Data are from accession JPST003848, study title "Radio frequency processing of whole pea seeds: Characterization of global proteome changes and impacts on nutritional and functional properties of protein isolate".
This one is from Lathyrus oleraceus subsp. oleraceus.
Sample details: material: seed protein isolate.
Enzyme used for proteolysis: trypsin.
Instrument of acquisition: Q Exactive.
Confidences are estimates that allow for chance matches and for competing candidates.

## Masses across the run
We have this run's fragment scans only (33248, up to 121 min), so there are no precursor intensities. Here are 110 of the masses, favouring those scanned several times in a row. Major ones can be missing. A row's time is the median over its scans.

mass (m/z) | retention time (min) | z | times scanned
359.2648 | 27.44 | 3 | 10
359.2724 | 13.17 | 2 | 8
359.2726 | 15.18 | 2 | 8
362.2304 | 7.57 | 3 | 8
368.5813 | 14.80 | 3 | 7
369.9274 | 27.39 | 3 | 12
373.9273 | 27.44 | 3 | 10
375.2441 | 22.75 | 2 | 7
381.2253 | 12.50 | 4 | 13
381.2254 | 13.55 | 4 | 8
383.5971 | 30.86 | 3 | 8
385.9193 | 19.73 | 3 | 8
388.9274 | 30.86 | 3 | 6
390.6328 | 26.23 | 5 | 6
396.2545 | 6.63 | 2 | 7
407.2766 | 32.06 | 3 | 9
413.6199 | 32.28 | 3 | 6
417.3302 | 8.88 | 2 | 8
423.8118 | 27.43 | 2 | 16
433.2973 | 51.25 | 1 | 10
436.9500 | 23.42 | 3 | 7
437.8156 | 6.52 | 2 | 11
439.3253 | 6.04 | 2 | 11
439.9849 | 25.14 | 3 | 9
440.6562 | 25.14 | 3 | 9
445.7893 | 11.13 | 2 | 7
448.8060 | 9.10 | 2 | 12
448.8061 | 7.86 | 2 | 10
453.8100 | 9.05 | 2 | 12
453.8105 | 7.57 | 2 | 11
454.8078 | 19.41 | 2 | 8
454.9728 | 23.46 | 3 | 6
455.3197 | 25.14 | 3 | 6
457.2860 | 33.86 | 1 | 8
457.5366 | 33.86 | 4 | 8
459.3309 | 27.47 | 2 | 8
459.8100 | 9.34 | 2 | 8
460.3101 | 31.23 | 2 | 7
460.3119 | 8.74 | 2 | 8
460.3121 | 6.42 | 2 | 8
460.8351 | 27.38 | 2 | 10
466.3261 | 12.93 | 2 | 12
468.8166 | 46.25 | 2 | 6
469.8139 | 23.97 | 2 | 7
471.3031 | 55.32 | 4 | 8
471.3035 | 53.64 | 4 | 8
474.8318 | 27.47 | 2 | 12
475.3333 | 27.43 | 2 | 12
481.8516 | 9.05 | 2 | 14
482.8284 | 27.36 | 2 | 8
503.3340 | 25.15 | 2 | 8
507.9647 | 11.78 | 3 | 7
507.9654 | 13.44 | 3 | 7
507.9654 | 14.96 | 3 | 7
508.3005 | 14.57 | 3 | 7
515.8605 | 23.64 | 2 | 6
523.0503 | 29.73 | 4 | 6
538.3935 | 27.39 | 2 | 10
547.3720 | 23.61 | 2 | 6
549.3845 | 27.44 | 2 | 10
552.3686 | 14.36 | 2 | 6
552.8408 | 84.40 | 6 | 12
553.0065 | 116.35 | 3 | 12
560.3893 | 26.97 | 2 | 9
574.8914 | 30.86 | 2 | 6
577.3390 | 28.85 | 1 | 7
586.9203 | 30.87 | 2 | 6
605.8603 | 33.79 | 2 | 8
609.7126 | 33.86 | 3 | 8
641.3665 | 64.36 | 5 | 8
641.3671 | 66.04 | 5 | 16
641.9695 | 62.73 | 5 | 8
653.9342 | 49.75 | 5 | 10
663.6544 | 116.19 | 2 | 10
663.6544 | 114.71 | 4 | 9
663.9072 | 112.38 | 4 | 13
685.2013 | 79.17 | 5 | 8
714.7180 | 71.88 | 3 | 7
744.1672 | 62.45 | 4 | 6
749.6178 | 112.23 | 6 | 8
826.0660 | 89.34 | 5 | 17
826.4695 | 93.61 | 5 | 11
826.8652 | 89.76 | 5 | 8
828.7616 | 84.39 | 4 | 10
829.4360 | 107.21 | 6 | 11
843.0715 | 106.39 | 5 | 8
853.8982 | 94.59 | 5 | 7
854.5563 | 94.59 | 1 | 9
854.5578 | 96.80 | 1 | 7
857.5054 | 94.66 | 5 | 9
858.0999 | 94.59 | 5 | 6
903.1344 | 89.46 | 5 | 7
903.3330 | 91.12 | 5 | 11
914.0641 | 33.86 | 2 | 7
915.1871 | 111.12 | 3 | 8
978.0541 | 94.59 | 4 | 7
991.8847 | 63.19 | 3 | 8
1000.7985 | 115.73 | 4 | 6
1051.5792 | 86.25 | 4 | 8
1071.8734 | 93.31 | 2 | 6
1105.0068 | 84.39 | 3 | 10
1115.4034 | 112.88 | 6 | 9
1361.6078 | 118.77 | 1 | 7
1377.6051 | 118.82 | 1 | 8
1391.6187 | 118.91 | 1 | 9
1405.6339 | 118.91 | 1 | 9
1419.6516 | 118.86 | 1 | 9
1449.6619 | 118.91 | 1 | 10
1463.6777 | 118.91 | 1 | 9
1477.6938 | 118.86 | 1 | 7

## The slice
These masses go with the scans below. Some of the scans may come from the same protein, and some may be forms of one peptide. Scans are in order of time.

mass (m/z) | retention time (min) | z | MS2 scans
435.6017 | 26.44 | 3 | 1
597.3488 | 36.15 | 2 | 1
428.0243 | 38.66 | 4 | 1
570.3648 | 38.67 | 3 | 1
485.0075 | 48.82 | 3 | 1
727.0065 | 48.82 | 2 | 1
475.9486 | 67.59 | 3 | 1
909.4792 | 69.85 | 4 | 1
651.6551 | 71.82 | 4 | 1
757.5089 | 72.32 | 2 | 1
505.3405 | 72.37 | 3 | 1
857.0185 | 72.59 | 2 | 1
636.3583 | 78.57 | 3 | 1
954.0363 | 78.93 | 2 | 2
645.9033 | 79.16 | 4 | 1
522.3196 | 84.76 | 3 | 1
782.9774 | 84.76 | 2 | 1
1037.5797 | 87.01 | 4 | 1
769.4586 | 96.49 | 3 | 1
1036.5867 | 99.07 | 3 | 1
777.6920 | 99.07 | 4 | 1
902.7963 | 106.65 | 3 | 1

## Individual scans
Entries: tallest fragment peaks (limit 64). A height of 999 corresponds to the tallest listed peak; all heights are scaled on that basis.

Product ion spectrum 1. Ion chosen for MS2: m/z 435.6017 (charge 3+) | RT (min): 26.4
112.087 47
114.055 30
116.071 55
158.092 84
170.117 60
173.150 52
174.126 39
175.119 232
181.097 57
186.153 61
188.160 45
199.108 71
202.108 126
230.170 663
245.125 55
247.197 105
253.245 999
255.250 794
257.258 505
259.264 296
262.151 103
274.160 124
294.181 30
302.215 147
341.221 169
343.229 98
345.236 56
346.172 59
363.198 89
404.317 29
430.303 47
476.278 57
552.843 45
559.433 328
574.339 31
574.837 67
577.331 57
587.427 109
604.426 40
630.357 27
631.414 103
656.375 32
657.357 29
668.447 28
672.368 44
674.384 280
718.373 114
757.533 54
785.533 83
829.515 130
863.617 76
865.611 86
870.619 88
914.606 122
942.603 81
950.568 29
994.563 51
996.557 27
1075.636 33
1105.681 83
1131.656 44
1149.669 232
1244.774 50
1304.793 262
Annotation: no assignments
Top candidate: no reliable match

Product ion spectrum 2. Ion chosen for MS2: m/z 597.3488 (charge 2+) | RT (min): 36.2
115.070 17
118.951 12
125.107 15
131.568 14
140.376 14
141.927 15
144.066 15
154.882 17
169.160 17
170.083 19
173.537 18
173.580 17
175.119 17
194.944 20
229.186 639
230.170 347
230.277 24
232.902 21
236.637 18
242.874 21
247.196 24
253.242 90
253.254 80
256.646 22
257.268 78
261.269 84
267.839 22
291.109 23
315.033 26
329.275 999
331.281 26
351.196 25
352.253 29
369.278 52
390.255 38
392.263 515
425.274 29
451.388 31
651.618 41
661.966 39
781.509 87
Annotation: no assignments
Top candidate: unknown

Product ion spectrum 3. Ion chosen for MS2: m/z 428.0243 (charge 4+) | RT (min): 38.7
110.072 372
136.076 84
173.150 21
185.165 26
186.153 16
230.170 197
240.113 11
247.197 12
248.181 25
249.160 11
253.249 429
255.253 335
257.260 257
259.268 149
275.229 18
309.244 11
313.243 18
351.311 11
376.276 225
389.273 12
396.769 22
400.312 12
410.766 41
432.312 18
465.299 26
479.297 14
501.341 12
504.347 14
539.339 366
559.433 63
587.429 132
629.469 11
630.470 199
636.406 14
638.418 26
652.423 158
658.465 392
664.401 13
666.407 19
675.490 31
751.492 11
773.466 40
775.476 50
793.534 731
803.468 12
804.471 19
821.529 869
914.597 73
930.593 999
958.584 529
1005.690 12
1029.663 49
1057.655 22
Annotation: 376.276 [y1 +K(tmt)] | 539.339 [y2 +Y] | 652.423 [y3 +L] | 751.492 [y4 +V] | 587.429 [b1 +(tmt)-K(tmt)] | 658.465 [b2 +A] | 821.529 [b3 +Y] | 958.584 [b4 +H] | 1057.655 [b5 +V] | 559.433 [a1] | 630.470 [a2] | 793.534 [a3] | 930.593 [a4] | 1029.663 [a5] | 110.072 [Imm-H] | 136.076 [Imm-Y] | 230.170 [cleaved tag]
Top candidate: (tmt)-K(tmt)AYHVLYK(tmt) (confidence 0.99)
From: Annexin (KIW84_022274, A0A9D4YC37)

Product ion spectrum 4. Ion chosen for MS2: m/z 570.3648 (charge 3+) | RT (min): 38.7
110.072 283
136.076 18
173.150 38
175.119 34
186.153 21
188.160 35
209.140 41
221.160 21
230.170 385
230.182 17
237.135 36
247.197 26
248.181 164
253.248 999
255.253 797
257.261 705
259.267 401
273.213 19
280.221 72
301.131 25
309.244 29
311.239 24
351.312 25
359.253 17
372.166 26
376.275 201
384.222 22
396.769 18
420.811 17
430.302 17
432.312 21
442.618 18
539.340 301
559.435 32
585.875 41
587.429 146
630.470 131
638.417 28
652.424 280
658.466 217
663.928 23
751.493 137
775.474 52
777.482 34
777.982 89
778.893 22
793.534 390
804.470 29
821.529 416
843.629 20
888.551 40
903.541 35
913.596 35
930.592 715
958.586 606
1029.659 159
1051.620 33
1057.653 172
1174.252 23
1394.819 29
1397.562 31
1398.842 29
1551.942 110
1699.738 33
The same neutral mass as scan 3, in a different charge state and at about the same time. The peaks in common include that scan's b2, b3, b4, b5, y1, y2, y3 and y4.
Annotation: 376.275 [y1 +K(tmt)] | 539.340 [y2 +Y] | 652.424 [y3 +L] | 751.493 [y4 +V] | 888.551 [y5 +H] | 1051.620 [y6 +Y] | 587.429 [b1 +(tmt)-K(tmt)] | 658.466 [b2 +A] | 821.529 [b3 +Y] | 958.586 [b4 +H] | 1057.653 [b5 +V] | 585.875 [b6++ +L] | 359.253 [y1-NH3] | 559.435 [a1] | 630.470 [a2] | 793.534 [a3] | 930.592 [a4] | 1029.659 [a5] | 372.166 [internal AYH] | 110.072 [Imm-H] | 136.076 [Imm-Y] | 230.170 [cleaved tag]
Top candidate: (tmt)-K(tmt)AYHVLYK(tmt) (confidence 0.99)
From: Annexin (KIW84_022274, A0A9D4YC37)

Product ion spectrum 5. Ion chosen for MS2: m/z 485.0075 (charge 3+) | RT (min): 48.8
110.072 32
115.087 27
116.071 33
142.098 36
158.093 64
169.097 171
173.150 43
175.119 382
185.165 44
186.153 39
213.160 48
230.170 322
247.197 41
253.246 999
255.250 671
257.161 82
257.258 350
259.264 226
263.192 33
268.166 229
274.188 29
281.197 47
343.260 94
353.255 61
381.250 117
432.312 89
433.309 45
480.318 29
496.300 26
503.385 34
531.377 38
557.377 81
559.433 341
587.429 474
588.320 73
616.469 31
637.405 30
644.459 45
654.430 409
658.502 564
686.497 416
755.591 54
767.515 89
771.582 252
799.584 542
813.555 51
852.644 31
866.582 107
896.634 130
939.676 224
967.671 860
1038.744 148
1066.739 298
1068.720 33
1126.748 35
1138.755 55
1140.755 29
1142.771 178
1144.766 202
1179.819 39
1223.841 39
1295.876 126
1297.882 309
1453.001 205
Annotation: 175.119 [y1 +R] | 274.188 [y2 +V] | 557.377 [y5 +AVI] | 654.430 [y6 +P] | 767.515 [y7 +L] | 866.582 [y8 +V] | 587.429 [b1 +(tmt)-K(tmt)] | 686.497 [b2 +V] | 799.584 [b3 +L] | 896.634 [b4 +P] | 967.671 [b5 +A] | 1066.739 [b6 +V] | 1179.819 [b7 +I] | 158.093 [y1-NH3] | 257.161 [y2-NH3] | 637.405 [y6-NH3] | 559.433 [a1] | 658.502 [a2] | 771.582 [a3] | 939.676 [a5] | 1038.744 [a6] | 1453.001 [prec] | 169.097 [internal PA] | 185.165 [internal VL-CO] | 213.160 [internal VL] | 268.166 [internal PAV] | 381.250 [internal VLPA] | 480.318 [internal PAVIV] | 230.170 [cleaved tag]
Top candidate: (tmt)-K(tmt)VLPAVIVR (confidence 0.99)
From: 60S ribosomal protein L23A (KIW84_031938, A0A9D4W3X7)

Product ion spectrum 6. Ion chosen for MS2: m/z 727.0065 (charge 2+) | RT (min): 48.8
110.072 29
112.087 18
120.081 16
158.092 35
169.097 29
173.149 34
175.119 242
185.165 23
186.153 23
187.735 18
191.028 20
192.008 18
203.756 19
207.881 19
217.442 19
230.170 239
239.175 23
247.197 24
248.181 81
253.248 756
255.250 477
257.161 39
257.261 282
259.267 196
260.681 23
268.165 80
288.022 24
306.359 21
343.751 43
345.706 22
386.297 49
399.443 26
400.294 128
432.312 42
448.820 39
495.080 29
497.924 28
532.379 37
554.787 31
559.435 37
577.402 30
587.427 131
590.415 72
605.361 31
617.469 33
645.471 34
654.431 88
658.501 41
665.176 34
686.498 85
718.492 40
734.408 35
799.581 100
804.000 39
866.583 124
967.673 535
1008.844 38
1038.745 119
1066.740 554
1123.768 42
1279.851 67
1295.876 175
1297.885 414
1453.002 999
The same neutral mass as scan 5, in a different charge state and at about the same time. Shared peaks include that scan's b1, b2, b3, b5, b6, y1, y6 and y8.
Annotation: 175.119 [y1 +R] | 654.431 [y6] | 866.583 [y8 +VL] | 587.427 [b1 +(tmt)-K(tmt)] | 686.498 [b2 +V] | 799.581 [b3 +L] | 448.820 [b4++ +P] | 967.673 [b5 +A] | 1066.740 [b6 +V] | 590.415 [b7++ +I] | 158.092 [y1-NH3] | 257.161 [y2-NH3] | 559.435 [a1] | 658.501 [a2] | 1038.745 [a6] | 718.492 [prec-NH3++] | 1453.002 [prec] | 268.165 [internal PAV] | 112.087 [Imm-R-NH3] | 230.170 [cleaved tag]
Top candidate: (tmt)-K(tmt)VLPAVIVR (confidence 0.99)
From: 60S ribosomal protein L23A (KIW84_031938, A0A9D4W3X7)

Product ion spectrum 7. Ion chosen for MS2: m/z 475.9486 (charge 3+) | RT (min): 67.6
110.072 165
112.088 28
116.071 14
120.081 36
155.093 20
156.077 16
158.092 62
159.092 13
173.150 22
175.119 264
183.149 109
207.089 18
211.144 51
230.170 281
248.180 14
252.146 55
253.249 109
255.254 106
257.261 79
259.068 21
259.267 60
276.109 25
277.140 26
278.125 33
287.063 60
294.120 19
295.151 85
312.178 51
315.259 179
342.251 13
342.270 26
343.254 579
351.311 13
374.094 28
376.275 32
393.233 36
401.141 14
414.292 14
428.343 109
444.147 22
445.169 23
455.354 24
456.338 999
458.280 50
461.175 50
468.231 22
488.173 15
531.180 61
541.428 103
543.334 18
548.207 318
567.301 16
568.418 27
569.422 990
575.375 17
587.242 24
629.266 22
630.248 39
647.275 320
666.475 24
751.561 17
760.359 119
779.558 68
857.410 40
Annotation: 175.119 [y1 +R] | 312.178 [y2 +H] | 461.175 [y3 +C[+45.9877]] | 548.207 [y4 +S] | 647.275 [y5 +V] | 760.359 [y6 +L] | 857.410 [y7 +P] | 343.254 [b1 +[+229.1629]-L] | 456.338 [b2 +L] | 569.422 [b3 +L] | 666.475 [b4 +P] | 779.558 [b5 +L] | 158.092 [y1-NH3] | 295.151 [y2-NH3] | 444.147 [y3-NH3] | 531.180 [y4-NH3] | 629.266 [y5-H2O] | 630.248 [y5-NH3] | 315.259 [a1] | 428.343 [a2] | 541.428 [a3] | 751.561 [a5] | 183.149 [internal LP-CO] | 211.144 [internal LP] | 259.068 [internal C[+45.9877]H-CO] | 287.063 [internal C[+45.9877]H] | 374.094 [internal SC[+45.9877]H] | 110.072 [Imm-H] | 112.088 [Imm-R-NH3] | 230.170 [cleaved tag]
Top candidate: [+229.1629]-LLLPLVSC[+45.9877]HR (confidence 0.90)
From: Annexin (KIW84_022274, A0A9D4YC37)

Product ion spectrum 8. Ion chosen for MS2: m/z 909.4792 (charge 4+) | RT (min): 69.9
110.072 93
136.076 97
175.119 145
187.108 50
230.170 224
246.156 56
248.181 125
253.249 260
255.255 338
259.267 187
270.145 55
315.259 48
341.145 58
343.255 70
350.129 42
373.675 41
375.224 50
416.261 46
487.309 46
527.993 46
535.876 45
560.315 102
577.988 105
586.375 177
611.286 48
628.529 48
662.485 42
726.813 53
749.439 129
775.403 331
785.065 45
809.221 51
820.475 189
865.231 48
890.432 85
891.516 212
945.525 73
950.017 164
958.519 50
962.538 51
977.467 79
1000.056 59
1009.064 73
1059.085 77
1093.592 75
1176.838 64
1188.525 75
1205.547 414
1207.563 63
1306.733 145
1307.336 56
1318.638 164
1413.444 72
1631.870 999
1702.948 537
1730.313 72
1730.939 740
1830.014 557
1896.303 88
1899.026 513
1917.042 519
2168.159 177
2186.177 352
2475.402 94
Annotation: 175.119 [y1 +R] | 246.156 [y2 +A] | 416.261 [y4 +GI] | 560.315 [y6 +GS] | 775.403 [y8 +NT] | 890.432 [y9 +D] | 977.467 [y10 +S] | 1205.547 [y13 +GGN] | 1318.638 [y14 +L] | 343.255 [b1 +(tmt)-L] | 487.309 [b3 +GS] | 586.375 [b4 +V] | 749.439 [b5 +Y] | 820.475 [b6 +A] | 891.516 [b7 +A] | 1306.733 [b11] | 1631.870 [b14 +PNN] | 1730.939 [b15 +V] | 1830.014 [b16 +V] | 1917.042 [b17 +S] | 1059.085 [b19++ +VT] | 1188.525 [y13-NH3] | 1899.026 [b17-H2O] | 950.017 [b17-H2O++] | 2186.177 [b20-H2O] | 1093.592 [b20-H2O++] | 315.259 [a1] | 1702.948 [a15] | 187.108 [internal SV] | 136.076 [Imm-Y] | 230.170 [cleaved tag]
Top candidate: (tmt)-LGSVYAAASTRPNNVVSVTSILGGNSDNTGSGIAR (confidence 0.99)
From: Proteasome assembly chaperone 4 (KIW84_010396, A0A9D4YJR6)

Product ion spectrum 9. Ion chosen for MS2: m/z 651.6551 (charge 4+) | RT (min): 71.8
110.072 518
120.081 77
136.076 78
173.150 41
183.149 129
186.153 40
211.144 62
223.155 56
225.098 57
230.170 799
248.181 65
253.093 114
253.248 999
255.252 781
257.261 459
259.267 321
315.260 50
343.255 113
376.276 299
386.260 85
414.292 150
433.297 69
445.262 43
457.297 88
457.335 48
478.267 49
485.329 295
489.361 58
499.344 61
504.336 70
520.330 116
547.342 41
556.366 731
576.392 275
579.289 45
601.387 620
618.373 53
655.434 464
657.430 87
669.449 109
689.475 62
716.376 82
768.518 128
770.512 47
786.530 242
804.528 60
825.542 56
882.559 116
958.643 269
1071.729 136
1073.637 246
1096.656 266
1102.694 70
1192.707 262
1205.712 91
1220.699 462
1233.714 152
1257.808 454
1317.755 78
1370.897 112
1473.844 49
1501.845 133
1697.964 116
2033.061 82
Annotation: 376.276 [y1 +K(tmt)] | 504.336 [y3 +GA] | 601.387 [y4 +P] | 958.643 [y5 +K(tmt)] | 1071.729 [y6 +I] | 1257.808 [y7 +W] | 1370.897 [y8 +I] | 343.255 [b1 +(tmt)-L] | 414.292 [b2 +A] | 485.329 [b3 +A] | 556.366 [b4 +A] | 655.434 [b5 +V] | 768.518 [b6 +L] | 825.542 [b7 +G] | 882.559 [b8 +G] | 1096.656 [b10 +VD] | 1233.714 [b11 +H] | 315.260 [a1] | 457.335 [a3] | 225.098 [internal DH-CO] | 253.093 [internal DH] | 657.430 [internal WIK(tmt)] | 770.512 [internal IWIK(tmt)] | 110.072 [Imm-H] | 230.170 [cleaved tag]
Top candidate: (tmt)-LAAAVLGGVDHIWIK(tmt)PGAK(tmt) (confidence 0.99)
From: a variant or close relative of Mediator of RNA polymerase II transcription subunit 36a (KIW84_012702, A0A9D5BI66)

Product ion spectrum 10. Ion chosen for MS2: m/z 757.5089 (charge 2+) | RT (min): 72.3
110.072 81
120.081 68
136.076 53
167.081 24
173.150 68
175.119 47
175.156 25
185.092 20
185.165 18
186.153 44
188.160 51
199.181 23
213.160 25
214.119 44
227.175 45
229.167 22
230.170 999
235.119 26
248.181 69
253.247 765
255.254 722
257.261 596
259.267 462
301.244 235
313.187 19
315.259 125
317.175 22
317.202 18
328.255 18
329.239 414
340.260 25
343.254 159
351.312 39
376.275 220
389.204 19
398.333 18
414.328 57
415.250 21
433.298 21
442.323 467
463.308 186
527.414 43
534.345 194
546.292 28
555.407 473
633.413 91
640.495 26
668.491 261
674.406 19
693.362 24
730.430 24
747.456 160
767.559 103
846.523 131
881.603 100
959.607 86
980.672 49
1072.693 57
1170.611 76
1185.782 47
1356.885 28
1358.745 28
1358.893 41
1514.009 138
Annotation: 376.275 [y1 +K(tmt)] | 463.308 [y2 +S] | 534.345 [y3 +A] | 633.413 [y4 +V] | 747.456 [y5 +N] | 846.523 [y6 +V] | 959.607 [y7 +I] | 1072.693 [y8 +L] | 1185.782 [y9 +L] | 329.239 [b1 +(tmt)-V] | 442.323 [b2 +L] | 555.407 [b3 +L] | 668.491 [b4 +I] | 767.559 [b5 +V] | 881.603 [b6 +N] | 980.672 [b7 +V] | 730.430 [y5-NH3] | 415.250 [y6-NH3++] | 301.244 [a1] | 414.328 [a2] | 527.414 [a3] | 640.495 [a4] | 1514.009 [prec] | 313.187 [internal VNV] | 340.260 [internal LLI] | 230.170 [cleaved tag]
Top candidate: (tmt)-VLLIVNVASK(tmt) (confidence 0.99)
From: Glutathione peroxidase (KIW84_052720, A0A9D5AFL5)

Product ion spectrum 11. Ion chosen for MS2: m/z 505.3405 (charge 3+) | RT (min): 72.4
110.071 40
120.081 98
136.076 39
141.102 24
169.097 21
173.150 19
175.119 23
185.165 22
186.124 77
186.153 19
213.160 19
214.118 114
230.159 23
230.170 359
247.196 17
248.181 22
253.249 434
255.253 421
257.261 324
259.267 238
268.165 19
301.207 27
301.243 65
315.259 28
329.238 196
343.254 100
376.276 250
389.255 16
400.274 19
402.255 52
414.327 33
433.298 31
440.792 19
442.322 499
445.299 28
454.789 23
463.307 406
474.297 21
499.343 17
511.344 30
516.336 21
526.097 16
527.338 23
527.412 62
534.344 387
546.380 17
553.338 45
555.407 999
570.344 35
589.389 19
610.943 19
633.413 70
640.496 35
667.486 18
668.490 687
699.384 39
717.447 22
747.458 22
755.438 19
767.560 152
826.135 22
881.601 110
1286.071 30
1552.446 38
Same neutral mass as scan 10, in a different charge state and at about the same time. The peaks in common include that scan's b4, b5, b6, y1, y2, y3, y4 and y5.
Annotation: 376.276 [y1 +K(tmt)] | 463.307 [y2 +S] | 534.344 [y3 +A] | 633.413 [y4 +V] | 747.458 [y5 +N] | 329.238 [b1 +(tmt)-V] | 442.322 [b2 +L] | 555.407 [b3 +L] | 668.490 [b4 +I] | 767.560 [b5 +V] | 881.601 [b6 +N] | 445.299 [y2-H2O] | 516.336 [y3-H2O] | 301.243 [a1] | 414.327 [a2] | 527.412 [a3] | 640.496 [a4] | 185.165 [internal IV-CO] | 186.124 [internal VN-CO] | 213.160 [internal IV] | 214.118 [internal VN] | 230.170 [cleaved tag]
Top candidate: (tmt)-VLLIVNVASK(tmt) (confidence 0.99)
From: Glutathione peroxidase (KIW84_052720, A0A9D5AFL5)

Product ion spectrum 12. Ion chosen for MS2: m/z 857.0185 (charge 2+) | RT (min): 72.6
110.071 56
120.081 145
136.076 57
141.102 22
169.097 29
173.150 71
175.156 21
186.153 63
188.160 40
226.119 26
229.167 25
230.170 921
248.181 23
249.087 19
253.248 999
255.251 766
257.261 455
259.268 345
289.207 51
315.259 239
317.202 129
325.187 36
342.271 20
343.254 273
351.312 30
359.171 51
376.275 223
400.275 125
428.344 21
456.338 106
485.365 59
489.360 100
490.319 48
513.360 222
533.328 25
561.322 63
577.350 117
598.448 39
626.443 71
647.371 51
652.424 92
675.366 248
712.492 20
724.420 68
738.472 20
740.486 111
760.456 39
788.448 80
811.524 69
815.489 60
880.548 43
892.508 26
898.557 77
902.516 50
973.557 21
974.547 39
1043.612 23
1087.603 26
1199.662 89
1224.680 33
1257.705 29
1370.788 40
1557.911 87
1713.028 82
Annotation: 376.275 [y1 +K(tmt)] | 489.360 [y2 +L] | 652.424 [y3 +Y] | 815.489 [y4 +Y] | 902.516 [y5 +S] | 973.557 [y6 +A] | 1087.603 [y7 +N] | 1257.705 [y9 +GL] | 1370.788 [y10 +L] | 343.254 [b1 +(tmt)-I] | 456.338 [b2 +L] | 513.360 [b3 +G] | 626.443 [b4 +L] | 740.486 [b5 +N] | 811.524 [b6 +A] | 898.557 [b7 +S] | 1224.680 [b9 +YY] | 880.548 [b7-H2O] | 1043.612 [b8-H2O] | 315.259 [a1] | 428.344 [a2] | 485.365 [a3] | 598.448 [a4] | 712.492 [a5] | 1713.028 [prec] | 136.076 [Imm-Y] | 230.170 [cleaved tag]
Top candidate: (tmt)-ILGLNASYYLK(tmt) (confidence 0.99)
From: Mediator of RNA polymerase II transcription subunit 36a (KIW84_012702, A0A9D5BI66)

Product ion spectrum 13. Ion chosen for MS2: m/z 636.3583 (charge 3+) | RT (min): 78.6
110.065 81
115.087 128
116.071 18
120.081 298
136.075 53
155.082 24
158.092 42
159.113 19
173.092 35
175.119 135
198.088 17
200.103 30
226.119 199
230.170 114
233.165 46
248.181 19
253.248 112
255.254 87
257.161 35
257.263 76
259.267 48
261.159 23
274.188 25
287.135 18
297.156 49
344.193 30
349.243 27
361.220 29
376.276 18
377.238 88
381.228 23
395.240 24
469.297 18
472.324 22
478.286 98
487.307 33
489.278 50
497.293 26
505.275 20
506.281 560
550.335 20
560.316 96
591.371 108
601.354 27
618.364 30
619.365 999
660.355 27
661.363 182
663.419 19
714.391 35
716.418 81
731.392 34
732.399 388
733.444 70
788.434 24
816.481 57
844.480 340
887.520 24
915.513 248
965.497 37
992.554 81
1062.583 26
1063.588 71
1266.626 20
Annotation: 175.119 [y1 +R] | 274.188 [y2 +V] | 361.220 [y3 +S] | 489.278 [y4 +Q] | 560.316 [y5 +A] | 661.363 [y6 +T] | 732.399 [y7 +A] | 992.554 [y9 +FI] | 1063.588 [y10 +A] | 377.238 [b1 +(tmt)-F] | 506.281 [b2 +E] | 619.365 [b3 +L] | 716.418 [b4 +P] | 844.480 [b5 +Q] | 915.513 [b6 +A] | 1062.583 [b7 +F] | 158.092 [y1-NH3] | 257.161 [y2-NH3] | 344.193 [y3-NH3] | 714.391 [y7-H2O] | 601.354 [b3-H2O] | 349.243 [a1] | 478.286 [a2] | 591.371 [a3] | 816.481 [a5] | 887.520 [a6] | 155.082 [internal AT-H2O] | 173.092 [internal AT] | 200.103 [internal QA] | 226.119 [internal PQ] | 233.165 [internal FI-CO] | 261.159 [internal FI] | 287.135 [internal AQS] | 297.156 [internal PQA] | 120.081 [Imm-F] | 230.170 [cleaved tag]
Top candidate: (tmt)-FELPQAFIATAQSVR (confidence 0.99)
From: Alpha-1,4 glucan phosphorylase (KIW84_011729, A0A9D5BFS4)

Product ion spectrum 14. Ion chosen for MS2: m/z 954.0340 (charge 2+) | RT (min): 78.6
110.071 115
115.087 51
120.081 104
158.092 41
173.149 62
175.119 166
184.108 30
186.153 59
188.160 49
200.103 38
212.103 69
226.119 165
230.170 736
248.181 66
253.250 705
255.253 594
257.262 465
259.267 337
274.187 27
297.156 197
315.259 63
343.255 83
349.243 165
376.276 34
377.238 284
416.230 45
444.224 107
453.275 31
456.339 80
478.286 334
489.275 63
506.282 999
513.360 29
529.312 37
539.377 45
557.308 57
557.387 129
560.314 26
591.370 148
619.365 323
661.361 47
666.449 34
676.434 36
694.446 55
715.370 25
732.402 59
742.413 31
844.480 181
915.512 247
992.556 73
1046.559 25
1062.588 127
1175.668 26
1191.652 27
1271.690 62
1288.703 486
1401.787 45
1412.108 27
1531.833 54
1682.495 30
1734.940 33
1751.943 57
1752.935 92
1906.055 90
Same neutral mass as scan 13, at another charge and at about the same time. Shared peaks include scan 13's b7, y1, y2, y4, y5, y6, y7 and y9.
Annotation: 175.119 [y1 +R] | 274.187 [y2 +V] | 489.275 [y4 +QS] | 560.314 [y5 +A] | 661.361 [y6 +T] | 732.402 [y7 +A] | 992.556 [y9 +FI] | 1191.652 [y11 +QA] | 1288.703 [y12 +P] | 1401.787 [y13 +L] | 377.238 [b1 +(tmt)-F] | 506.282 [b2 +E] | 619.365 [b3 +L] | 844.480 [b5 +PQ] | 915.512 [b6 +A] | 1062.588 [b7 +F] | 1175.668 [b8 +I] | 158.092 [y1-NH3] | 715.370 [y7-NH3] | 1046.559 [y10-NH3] | 1271.690 [y12-NH3] | 349.243 [a1] | 478.286 [a2] | 591.370 [a3] | 200.103 [internal QA] | 226.119 [internal PQ] | 297.156 [internal PQA] | 444.224 [internal PQAF] | 557.308 [internal PQAFI] | 120.081 [Imm-F] | 230.170 [cleaved tag]
Top candidate: (tmt)-FELPQAFIATAQSVR (confidence 0.99)
From: Alpha-1,4 glucan phosphorylase (KIW84_011729, A0A9D5BFS4)

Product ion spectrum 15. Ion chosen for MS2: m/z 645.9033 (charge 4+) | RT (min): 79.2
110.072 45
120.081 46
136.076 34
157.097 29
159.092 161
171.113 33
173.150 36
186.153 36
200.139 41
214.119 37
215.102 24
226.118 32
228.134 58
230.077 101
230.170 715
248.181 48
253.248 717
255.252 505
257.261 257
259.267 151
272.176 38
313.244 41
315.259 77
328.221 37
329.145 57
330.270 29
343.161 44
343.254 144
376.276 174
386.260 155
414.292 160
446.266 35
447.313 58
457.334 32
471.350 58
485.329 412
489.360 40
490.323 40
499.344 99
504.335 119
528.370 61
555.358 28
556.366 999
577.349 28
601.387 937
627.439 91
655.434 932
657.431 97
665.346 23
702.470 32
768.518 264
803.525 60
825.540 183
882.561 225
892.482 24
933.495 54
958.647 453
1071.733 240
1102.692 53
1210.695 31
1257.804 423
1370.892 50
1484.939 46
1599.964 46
Annotation: 376.276 [y1 +K(tmt)] | 447.313 [y2 +A] | 504.335 [y3 +G] | 601.387 [y4 +P] | 958.647 [y5 +K(tmt)] | 1071.733 [y6 +I] | 1257.804 [y7 +W] | 1370.892 [y8 +I] | 1484.939 [y9 +N] | 1599.964 [y10 +D] | 343.254 [b1 +(tmt)-L] | 414.292 [b2 +A] | 485.329 [b3 +A] | 556.366 [b4 +A] | 655.434 [b5 +V] | 768.518 [b6 +L] | 825.540 [b7 +G] | 882.561 [b8 +G] | 1210.695 [b11 +VDN] | 315.259 [a1] | 457.334 [a3] | 528.370 [a4] | 627.439 [a5] | 157.097 [internal GV] | 171.113 [internal AV] | 200.139 [internal NI-CO] | 214.119 [internal AAA] | 215.102 [internal VD] | 226.118 [internal PGA] | 228.134 [internal NI] | 230.077 [internal DN] | 329.145 [internal VDN] | 343.161 [internal DNI] | 471.350 [internal IK(tmt)] | 657.431 [internal WIK(tmt)] | 159.092 [Imm-W] | 230.170 [cleaved tag]
Top candidate: (tmt)-LAAAVLGGVDNIWIK(tmt)PGAK(tmt) (confidence 0.99)
From: Mediator of RNA polymerase II transcription subunit 36a (KIW84_012702, A0A9D5BI66)

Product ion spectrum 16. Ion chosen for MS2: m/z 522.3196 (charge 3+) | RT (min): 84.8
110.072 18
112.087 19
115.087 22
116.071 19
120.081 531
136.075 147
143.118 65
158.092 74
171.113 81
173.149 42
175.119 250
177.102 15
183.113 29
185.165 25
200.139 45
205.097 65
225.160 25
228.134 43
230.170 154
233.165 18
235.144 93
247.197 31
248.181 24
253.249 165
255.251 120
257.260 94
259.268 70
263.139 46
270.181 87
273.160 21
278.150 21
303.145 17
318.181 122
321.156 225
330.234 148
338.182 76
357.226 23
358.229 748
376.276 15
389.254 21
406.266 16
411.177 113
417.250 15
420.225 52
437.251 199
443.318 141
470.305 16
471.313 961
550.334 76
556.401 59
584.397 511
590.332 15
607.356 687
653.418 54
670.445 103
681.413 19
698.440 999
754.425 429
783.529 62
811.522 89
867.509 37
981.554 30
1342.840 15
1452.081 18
Annotation: 175.119 [y1 +R] | 338.182 [y2 +Y] | 437.251 [y3 +V] | 550.334 [y4 +I] | 607.356 [y5 +G] | 754.425 [y6 +F] | 867.509 [y7 +I] | 981.554 [y8 +N] | 358.229 [b1 +(tmt)-Q] | 471.313 [b2 +L] | 584.397 [b3 +L] | 698.440 [b4 +N] | 811.522 [b5 +I] | 158.092 [y1-NH3] | 321.156 [y2-NH3] | 420.225 [y3-NH3] | 590.332 [y5-NH3] | 681.413 [b4-NH3] | 330.234 [a1] | 443.318 [a2] | 556.401 [a3] | 670.445 [a4] | 783.529 [a5] | 143.118 [internal GI-CO] | 171.113 [internal GI] | 177.102 [internal FG-CO] | 200.139 [internal LN-CO] | 205.097 [internal FG] | 228.134 [internal LN] | 235.144 [internal VY-CO] | 263.139 [internal VY] | 270.181 [internal GIV] | 318.181 [internal IFG] | 417.250 [internal FGIV] | 112.087 [Imm-R-NH3] | 120.081 [Imm-F] | 136.075 [Imm-Y] | 230.170 [cleaved tag]
Top candidate: (tmt)-QLLNIFGIVYR (confidence 0.99)
From: Alpha-1,4 glucan phosphorylase (KIW84_011729, A0A9D5BFS4)

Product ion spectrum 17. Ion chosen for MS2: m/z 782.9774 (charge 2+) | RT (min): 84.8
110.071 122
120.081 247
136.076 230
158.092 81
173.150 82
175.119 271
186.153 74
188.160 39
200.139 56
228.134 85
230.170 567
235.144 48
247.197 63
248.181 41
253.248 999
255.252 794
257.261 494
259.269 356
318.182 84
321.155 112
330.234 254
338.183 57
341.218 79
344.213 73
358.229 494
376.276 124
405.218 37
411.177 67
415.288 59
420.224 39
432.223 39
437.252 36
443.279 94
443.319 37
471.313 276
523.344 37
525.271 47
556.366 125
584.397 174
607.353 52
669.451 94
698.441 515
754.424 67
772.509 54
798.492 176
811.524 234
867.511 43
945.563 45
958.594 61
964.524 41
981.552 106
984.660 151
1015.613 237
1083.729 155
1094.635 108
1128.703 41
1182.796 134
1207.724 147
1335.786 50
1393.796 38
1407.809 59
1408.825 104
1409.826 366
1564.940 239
Same neutral mass as scan 16, at another charge and at about the same time. Recurring here: scan 16's b5, y1, y2, y3, y5, y6, y7 and y8.
Annotation: 175.119 [y1 +R] | 338.183 [y2 +Y] | 437.252 [y3 +V] | 607.353 [y5 +GI] | 754.424 [y6 +F] | 867.511 [y7 +I] | 981.552 [y8 +N] | 1094.635 [y9 +L] | 1207.724 [y10 +L] | 358.229 [b1 +(tmt)-Q] | 471.313 [b2 +L] | 584.397 [b3 +L] | 698.441 [b4 +N] | 811.524 [b5 +I] | 958.594 [b6 +F] | 1015.613 [b7 +G] | 1128.703 [b8 +I] | 158.092 [y1-NH3] | 321.155 [y2-NH3] | 420.224 [y3-NH3] | 964.524 [y8-NH3] | 330.234 [a1] | 443.319 [a2] | 1564.940 [prec] | 318.182 [internal IFG] | 341.218 [internal LLN] | 432.223 [internal NIFG] | 120.081 [Imm-F] | 136.076 [Imm-Y] | 230.170 [cleaved tag]
Top candidate: (tmt)-QLLNIFGIVYR (confidence 0.99)
From: Alpha-1,4 glucan phosphorylase (KIW84_011729, A0A9D5BFS4)

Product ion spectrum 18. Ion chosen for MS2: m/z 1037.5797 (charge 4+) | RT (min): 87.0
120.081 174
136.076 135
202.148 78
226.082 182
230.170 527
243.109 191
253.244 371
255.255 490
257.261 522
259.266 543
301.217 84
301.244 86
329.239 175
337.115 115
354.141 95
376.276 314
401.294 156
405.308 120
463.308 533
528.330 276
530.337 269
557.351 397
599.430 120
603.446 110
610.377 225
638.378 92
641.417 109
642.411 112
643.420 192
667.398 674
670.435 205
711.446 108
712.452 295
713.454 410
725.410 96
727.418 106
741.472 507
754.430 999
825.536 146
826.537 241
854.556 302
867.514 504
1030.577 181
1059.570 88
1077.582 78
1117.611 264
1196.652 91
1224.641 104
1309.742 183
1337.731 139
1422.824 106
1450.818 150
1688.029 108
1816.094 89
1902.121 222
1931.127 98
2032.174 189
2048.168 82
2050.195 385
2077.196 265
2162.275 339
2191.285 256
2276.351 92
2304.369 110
Annotation: no assignments
Top candidate: unknown

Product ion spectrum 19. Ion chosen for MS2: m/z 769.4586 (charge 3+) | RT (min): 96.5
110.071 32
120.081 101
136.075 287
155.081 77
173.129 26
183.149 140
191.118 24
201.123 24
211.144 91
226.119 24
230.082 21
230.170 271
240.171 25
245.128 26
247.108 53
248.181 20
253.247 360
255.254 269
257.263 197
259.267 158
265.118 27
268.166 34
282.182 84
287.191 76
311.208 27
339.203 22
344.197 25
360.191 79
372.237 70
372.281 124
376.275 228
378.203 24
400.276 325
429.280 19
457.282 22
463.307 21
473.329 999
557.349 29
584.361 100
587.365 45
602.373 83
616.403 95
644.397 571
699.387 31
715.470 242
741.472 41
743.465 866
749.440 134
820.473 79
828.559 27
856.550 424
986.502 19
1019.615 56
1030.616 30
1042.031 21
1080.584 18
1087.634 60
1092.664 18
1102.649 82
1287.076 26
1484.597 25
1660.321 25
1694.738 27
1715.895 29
Annotation: 376.275 [y1 +K(tmt)] | 473.329 [y2 +P] | 602.373 [y3 +E] | 749.440 [y4 +F] | 820.473 [y5 +A] | 1030.616 [y7 +PL] | 1087.634 [y8 +G] | 287.191 [b1 +(tmt)-G] | 400.276 [b2 +L] | 644.397 [b4 +PF] | 743.465 [b5 +V] | 856.550 [b6 +L] | 1019.615 [b7 +Y] | 584.361 [y3-H2O] | 1102.649 [b8-H2O] | 372.281 [a2] | 616.403 [a4] | 715.470 [a5] | 828.559 [a6] | 155.081 [internal GP] | 173.129 [internal TV-CO] | 183.149 [internal LP-CO] | 201.123 [internal TV] | 211.144 [internal LP] | 245.128 [internal PF] | 247.108 [internal YT-H2O] | 265.118 [internal YT] | 268.166 [internal GPL] | 282.182 [internal PLA] | 339.203 [internal GPLA] | 344.197 [internal PFV] | 360.191 [internal LYT-H2O] | 378.203 [internal LYT] | 457.282 [internal LPFV] | 120.081 [Imm-F] | 136.075 [Imm-Y] | 230.170 [cleaved tag]
Top candidate: (tmt)-GLPFVLYTVGPLAFEPK(tmt) (confidence 0.99)
From: Uncharacterized protein (KIW84_072957, A0A9D4VPY6)

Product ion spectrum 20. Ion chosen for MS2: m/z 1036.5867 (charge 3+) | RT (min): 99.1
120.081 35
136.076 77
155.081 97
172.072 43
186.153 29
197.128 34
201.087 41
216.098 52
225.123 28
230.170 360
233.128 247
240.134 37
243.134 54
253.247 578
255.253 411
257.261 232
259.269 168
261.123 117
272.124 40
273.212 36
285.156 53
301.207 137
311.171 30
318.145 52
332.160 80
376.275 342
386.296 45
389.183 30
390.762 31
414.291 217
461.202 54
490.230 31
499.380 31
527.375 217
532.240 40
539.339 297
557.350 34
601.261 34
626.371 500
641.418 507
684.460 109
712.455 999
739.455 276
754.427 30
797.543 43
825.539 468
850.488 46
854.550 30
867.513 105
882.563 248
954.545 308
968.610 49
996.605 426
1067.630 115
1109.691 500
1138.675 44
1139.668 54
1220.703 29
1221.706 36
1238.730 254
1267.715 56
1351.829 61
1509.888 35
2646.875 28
Annotation: 376.275 [y1 +K(tmt)] | 539.339 [y2 +Y] | 626.371 [y3 +S] | 739.455 [y4 +L] | 867.513 [y5 +Q] | 954.545 [y6 +S] | 1067.630 [y7 +L] | 1138.675 [y8 +A] | 1267.715 [y9 +E] | 301.207 [b1 +(tmt)-A] | 414.291 [b2 +L] | 527.375 [b3 +L] | 641.418 [b4 +N] | 712.455 [b5 +A] | 825.539 [b6 +I] | 882.563 [b7 +G] | 996.605 [b8 +N] | 1109.691 [b9 +L] | 1238.730 [b10 +E] | 1509.888 [b13 +LTG] | 850.488 [y5-NH3] | 1221.706 [b10-NH3] | 273.212 [a1] | 386.296 [a2] | 499.380 [a3] | 684.460 [a5] | 797.543 [a6] | 968.610 [a8] | 155.081 [internal GP] | 172.072 [internal GN] | 201.087 [internal AE] | 216.098 [internal SQ] | 225.123 [internal LE-H2O] | 233.128 [internal PY-CO] | 243.134 [internal LE] | 261.123 [internal PY] | 272.124 [internal AEA] | 285.156 [internal IGN] | 318.145 [internal GPY] | 332.160 [internal PYA] | 389.183 [internal GPYA] | 461.202 [internal PYAE] | 532.240 [internal PYAEA] | 136.076 [Imm-Y] | 230.170 [cleaved tag]
Top candidate: (tmt)-ALLNAIGNLELTGPYAEALSQLSYK(tmt) (confidence 0.99)
From: Alpha-1,4 glucan phosphorylase (KIW84_011729, A0A9D5BFS4)

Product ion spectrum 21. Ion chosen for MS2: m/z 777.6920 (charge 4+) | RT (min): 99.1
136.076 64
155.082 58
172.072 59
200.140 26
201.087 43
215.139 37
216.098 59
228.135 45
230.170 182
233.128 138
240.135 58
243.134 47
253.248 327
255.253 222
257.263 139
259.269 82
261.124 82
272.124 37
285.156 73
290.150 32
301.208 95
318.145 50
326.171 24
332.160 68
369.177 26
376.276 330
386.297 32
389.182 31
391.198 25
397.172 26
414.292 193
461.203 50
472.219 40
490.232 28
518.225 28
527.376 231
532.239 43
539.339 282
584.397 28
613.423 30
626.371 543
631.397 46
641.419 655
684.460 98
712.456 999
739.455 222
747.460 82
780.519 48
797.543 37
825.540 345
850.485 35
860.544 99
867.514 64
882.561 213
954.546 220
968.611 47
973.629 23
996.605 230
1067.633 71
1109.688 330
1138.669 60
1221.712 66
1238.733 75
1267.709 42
The same neutral mass as scan 20, in a different charge state and at about the same time. The peaks in common include scan 20's y2, y3, y4, y5, y6, y7, y8 and y9.
Annotation: 376.276 [y1 +K(tmt)] | 539.339 [y2 +Y] | 626.371 [y3 +S] | 739.455 [y4 +L] | 867.514 [y5 +Q] | 954.546 [y6 +S] | 1067.633 [y7 +L] | 1138.669 [y8 +A] | 1267.709 [y9 +E] | 301.208 [b1 +(tmt)-A] | 414.292 [b2 +L] | 527.376 [b3 +L] | 641.419 [b4 +N] | 712.456 [b5 +A] | 825.540 [b6 +I] | 882.561 [b7 +G] | 996.605 [b8 +N] | 1109.688 [b9 +L] | 1238.733 [b10 +E] | 850.485 [y5-NH3] | 1221.712 [b10-NH3] | 386.297 [a2] | 613.423 [a4] | 684.460 [a5] | 797.543 [a6] | 968.611 [a8] | 155.082 [internal GP] | 172.072 [internal GN] | 200.140 [internal LN-CO] | 201.087 [internal AE] | 215.139 [internal LT] | 216.098 [internal SQ] | 228.135 [internal LN] | 233.128 [internal PY-CO] | 243.134 [internal LE] | 261.124 [internal PY] | 272.124 [internal AEA] | 285.156 [internal IGN] | 318.145 [internal GPY] | 332.160 [internal PYA] | 389.182 [internal GPYA] | 461.203 [internal PYAE] | 532.239 [internal PYAEA] | 136.076 [Imm-Y] | 230.170 [cleaved tag]
Top candidate: (tmt)-ALLNAIGNLELTGPYAEALSQLSYK(tmt) (confidence 0.99)
From: Alpha-1,4 glucan phosphorylase (KIW84_011729, A0A9D5BFS4)

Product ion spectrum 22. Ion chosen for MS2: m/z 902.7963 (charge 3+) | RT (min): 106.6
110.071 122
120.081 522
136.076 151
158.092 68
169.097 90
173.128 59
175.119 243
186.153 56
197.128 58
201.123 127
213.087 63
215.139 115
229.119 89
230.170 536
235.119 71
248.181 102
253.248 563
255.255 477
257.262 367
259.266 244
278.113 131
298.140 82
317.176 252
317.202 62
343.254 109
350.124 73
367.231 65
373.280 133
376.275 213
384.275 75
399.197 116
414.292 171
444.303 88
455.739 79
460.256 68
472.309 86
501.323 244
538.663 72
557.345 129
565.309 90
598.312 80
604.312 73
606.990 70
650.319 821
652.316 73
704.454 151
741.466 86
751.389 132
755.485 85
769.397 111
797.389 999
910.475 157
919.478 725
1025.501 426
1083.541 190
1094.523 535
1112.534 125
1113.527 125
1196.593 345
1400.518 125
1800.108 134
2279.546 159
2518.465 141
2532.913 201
Annotation: 175.119 [y1 +R] | 565.309 [y5] | 751.389 [y6 +W] | 919.478 [y8 +PA] | 1196.593 [y10 +NY] | 343.254 [b1 +[+229.1629]-L] | 414.292 [b2 +A] | 501.323 [b3 +S] | 650.319 [b4 +C[+45.9877]] | 797.389 [b5 +F] | 910.475 [b6 +L] | 1025.501 [b7 +D] | 1112.534 [b8 +S] | 158.092 [y1-NH3] | 1094.523 [b8-H2O] | 769.397 [a5] | 169.097 [internal PA] | 173.128 [internal SL-CO] | 197.128 [internal TL-H2O] | 201.123 [internal SL] | 215.139 [internal TL] | 229.119 [internal LD] | 278.113 [internal NY] | 120.081 [Imm-F] | 136.076 [Imm-Y] | 230.170 [cleaved tag]
Top candidate: [+229.1629]-LASC[+45.9877]FLDSLATLNYPAWGYGLR (confidence 0.90)
From: Alpha-1,4 glucan phosphorylase (KIW84_011729, A0A9D5BFS4)

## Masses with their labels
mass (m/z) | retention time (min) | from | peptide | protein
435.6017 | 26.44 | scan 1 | no label | -
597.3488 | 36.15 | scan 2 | no label | -
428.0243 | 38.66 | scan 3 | (tmt)-K(tmt)AYHVLYK(tmt) | Annexin (A0A9D4YC37)
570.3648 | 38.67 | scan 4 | (tmt)-K(tmt)AYHVLYK(tmt) | Annexin (A0A9D4YC37)
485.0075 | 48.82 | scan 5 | (tmt)-K(tmt)VLPAVIVR | 60S ribosomal protein L23A (A0A9D4W3X7)
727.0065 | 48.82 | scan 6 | (tmt)-K(tmt)VLPAVIVR | 60S ribosomal protein L23A (A0A9D4W3X7)
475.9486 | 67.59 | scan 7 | [+229.1629]-LLLPLVSC[+45.9877]HR | Annexin (A0A9D4YC37)
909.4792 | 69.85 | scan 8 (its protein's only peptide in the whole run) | (tmt)-LGSVYAAASTRPNNVVSVTSILGGNSDNTGSGIAR | Proteasome assembly chaperone 4 (A0A9D4YJR6) (rests on one peptide)
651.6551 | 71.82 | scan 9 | (tmt)-LAAAVLGGVDHIWIK(tmt)PGAK(tmt) | a variant or close relative of Mediator of RNA polymerase II transcription subunit 36a (A0A9D5BI66)
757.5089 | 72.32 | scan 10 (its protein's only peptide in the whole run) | (tmt)-VLLIVNVASK(tmt) | Glutathione peroxidase (A0A9D5AFL5) (rests on one peptide)
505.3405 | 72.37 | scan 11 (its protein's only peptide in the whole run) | (tmt)-VLLIVNVASK(tmt) | Glutathione peroxidase (A0A9D5AFL5) (rests on one peptide)
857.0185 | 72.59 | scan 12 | (tmt)-ILGLNASYYLK(tmt) | Mediator of RNA polymerase II transcription subunit 36a (A0A9D5BI66)
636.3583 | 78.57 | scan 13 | (tmt)-FELPQAFIATAQSVR | Alpha-1,4 glucan phosphorylase (A0A9D5BFS4)
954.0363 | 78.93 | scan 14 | (tmt)-FELPQAFIATAQSVR | Alpha-1,4 glucan phosphorylase (A0A9D5BFS4)
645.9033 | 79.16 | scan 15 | (tmt)-LAAAVLGGVDNIWIK(tmt)PGAK(tmt) | Mediator of RNA polymerase II transcription subunit 36a (A0A9D5BI66)
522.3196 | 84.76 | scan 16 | (tmt)-QLLNIFGIVYR | Alpha-1,4 glucan phosphorylase (A0A9D5BFS4)
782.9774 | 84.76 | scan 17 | (tmt)-QLLNIFGIVYR | Alpha-1,4 glucan phosphorylase (A0A9D5BFS4)
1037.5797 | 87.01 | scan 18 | no label | -
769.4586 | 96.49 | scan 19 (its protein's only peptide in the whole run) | (tmt)-GLPFVLYTVGPLAFEPK(tmt) | Uncharacterized protein (A0A9D4VPY6) (rests on one peptide)
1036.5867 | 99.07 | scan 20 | (tmt)-ALLNAIGNLELTGPYAEALSQLSYK(tmt) | Alpha-1,4 glucan phosphorylase (A0A9D5BFS4)
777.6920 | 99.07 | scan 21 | (tmt)-ALLNAIGNLELTGPYAEALSQLSYK(tmt) | Alpha-1,4 glucan phosphorylase (A0A9D5BFS4)
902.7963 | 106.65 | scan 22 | [+229.1629]-LASC[+45.9877]FLDSLATLNYPAWGYGLR | Alpha-1,4 glucan phosphorylase (A0A9D5BFS4)

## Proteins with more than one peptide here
- Scans 3, 4 and 7: 2 peptides of Annexin (KIW84_022274, A0A9D4YC37). These scans cover residues 123-130 and 148-157 of its 316 residues.
- Scans 9, 12 and 15: 3 peptides of Mediator of RNA polymerase II transcription subunit 36a (KIW84_012702, A0A9D5BI66) or of its close relatives.
- Scans 13, 14, 16, 17, 20, 21 and 22: 4 peptides of Alpha-1,4 glucan phosphorylase (KIW84_011729, A0A9D5BFS4). These scans cover residues 116-130, 164-188, 209-230 and 733-743 of its 995 residues.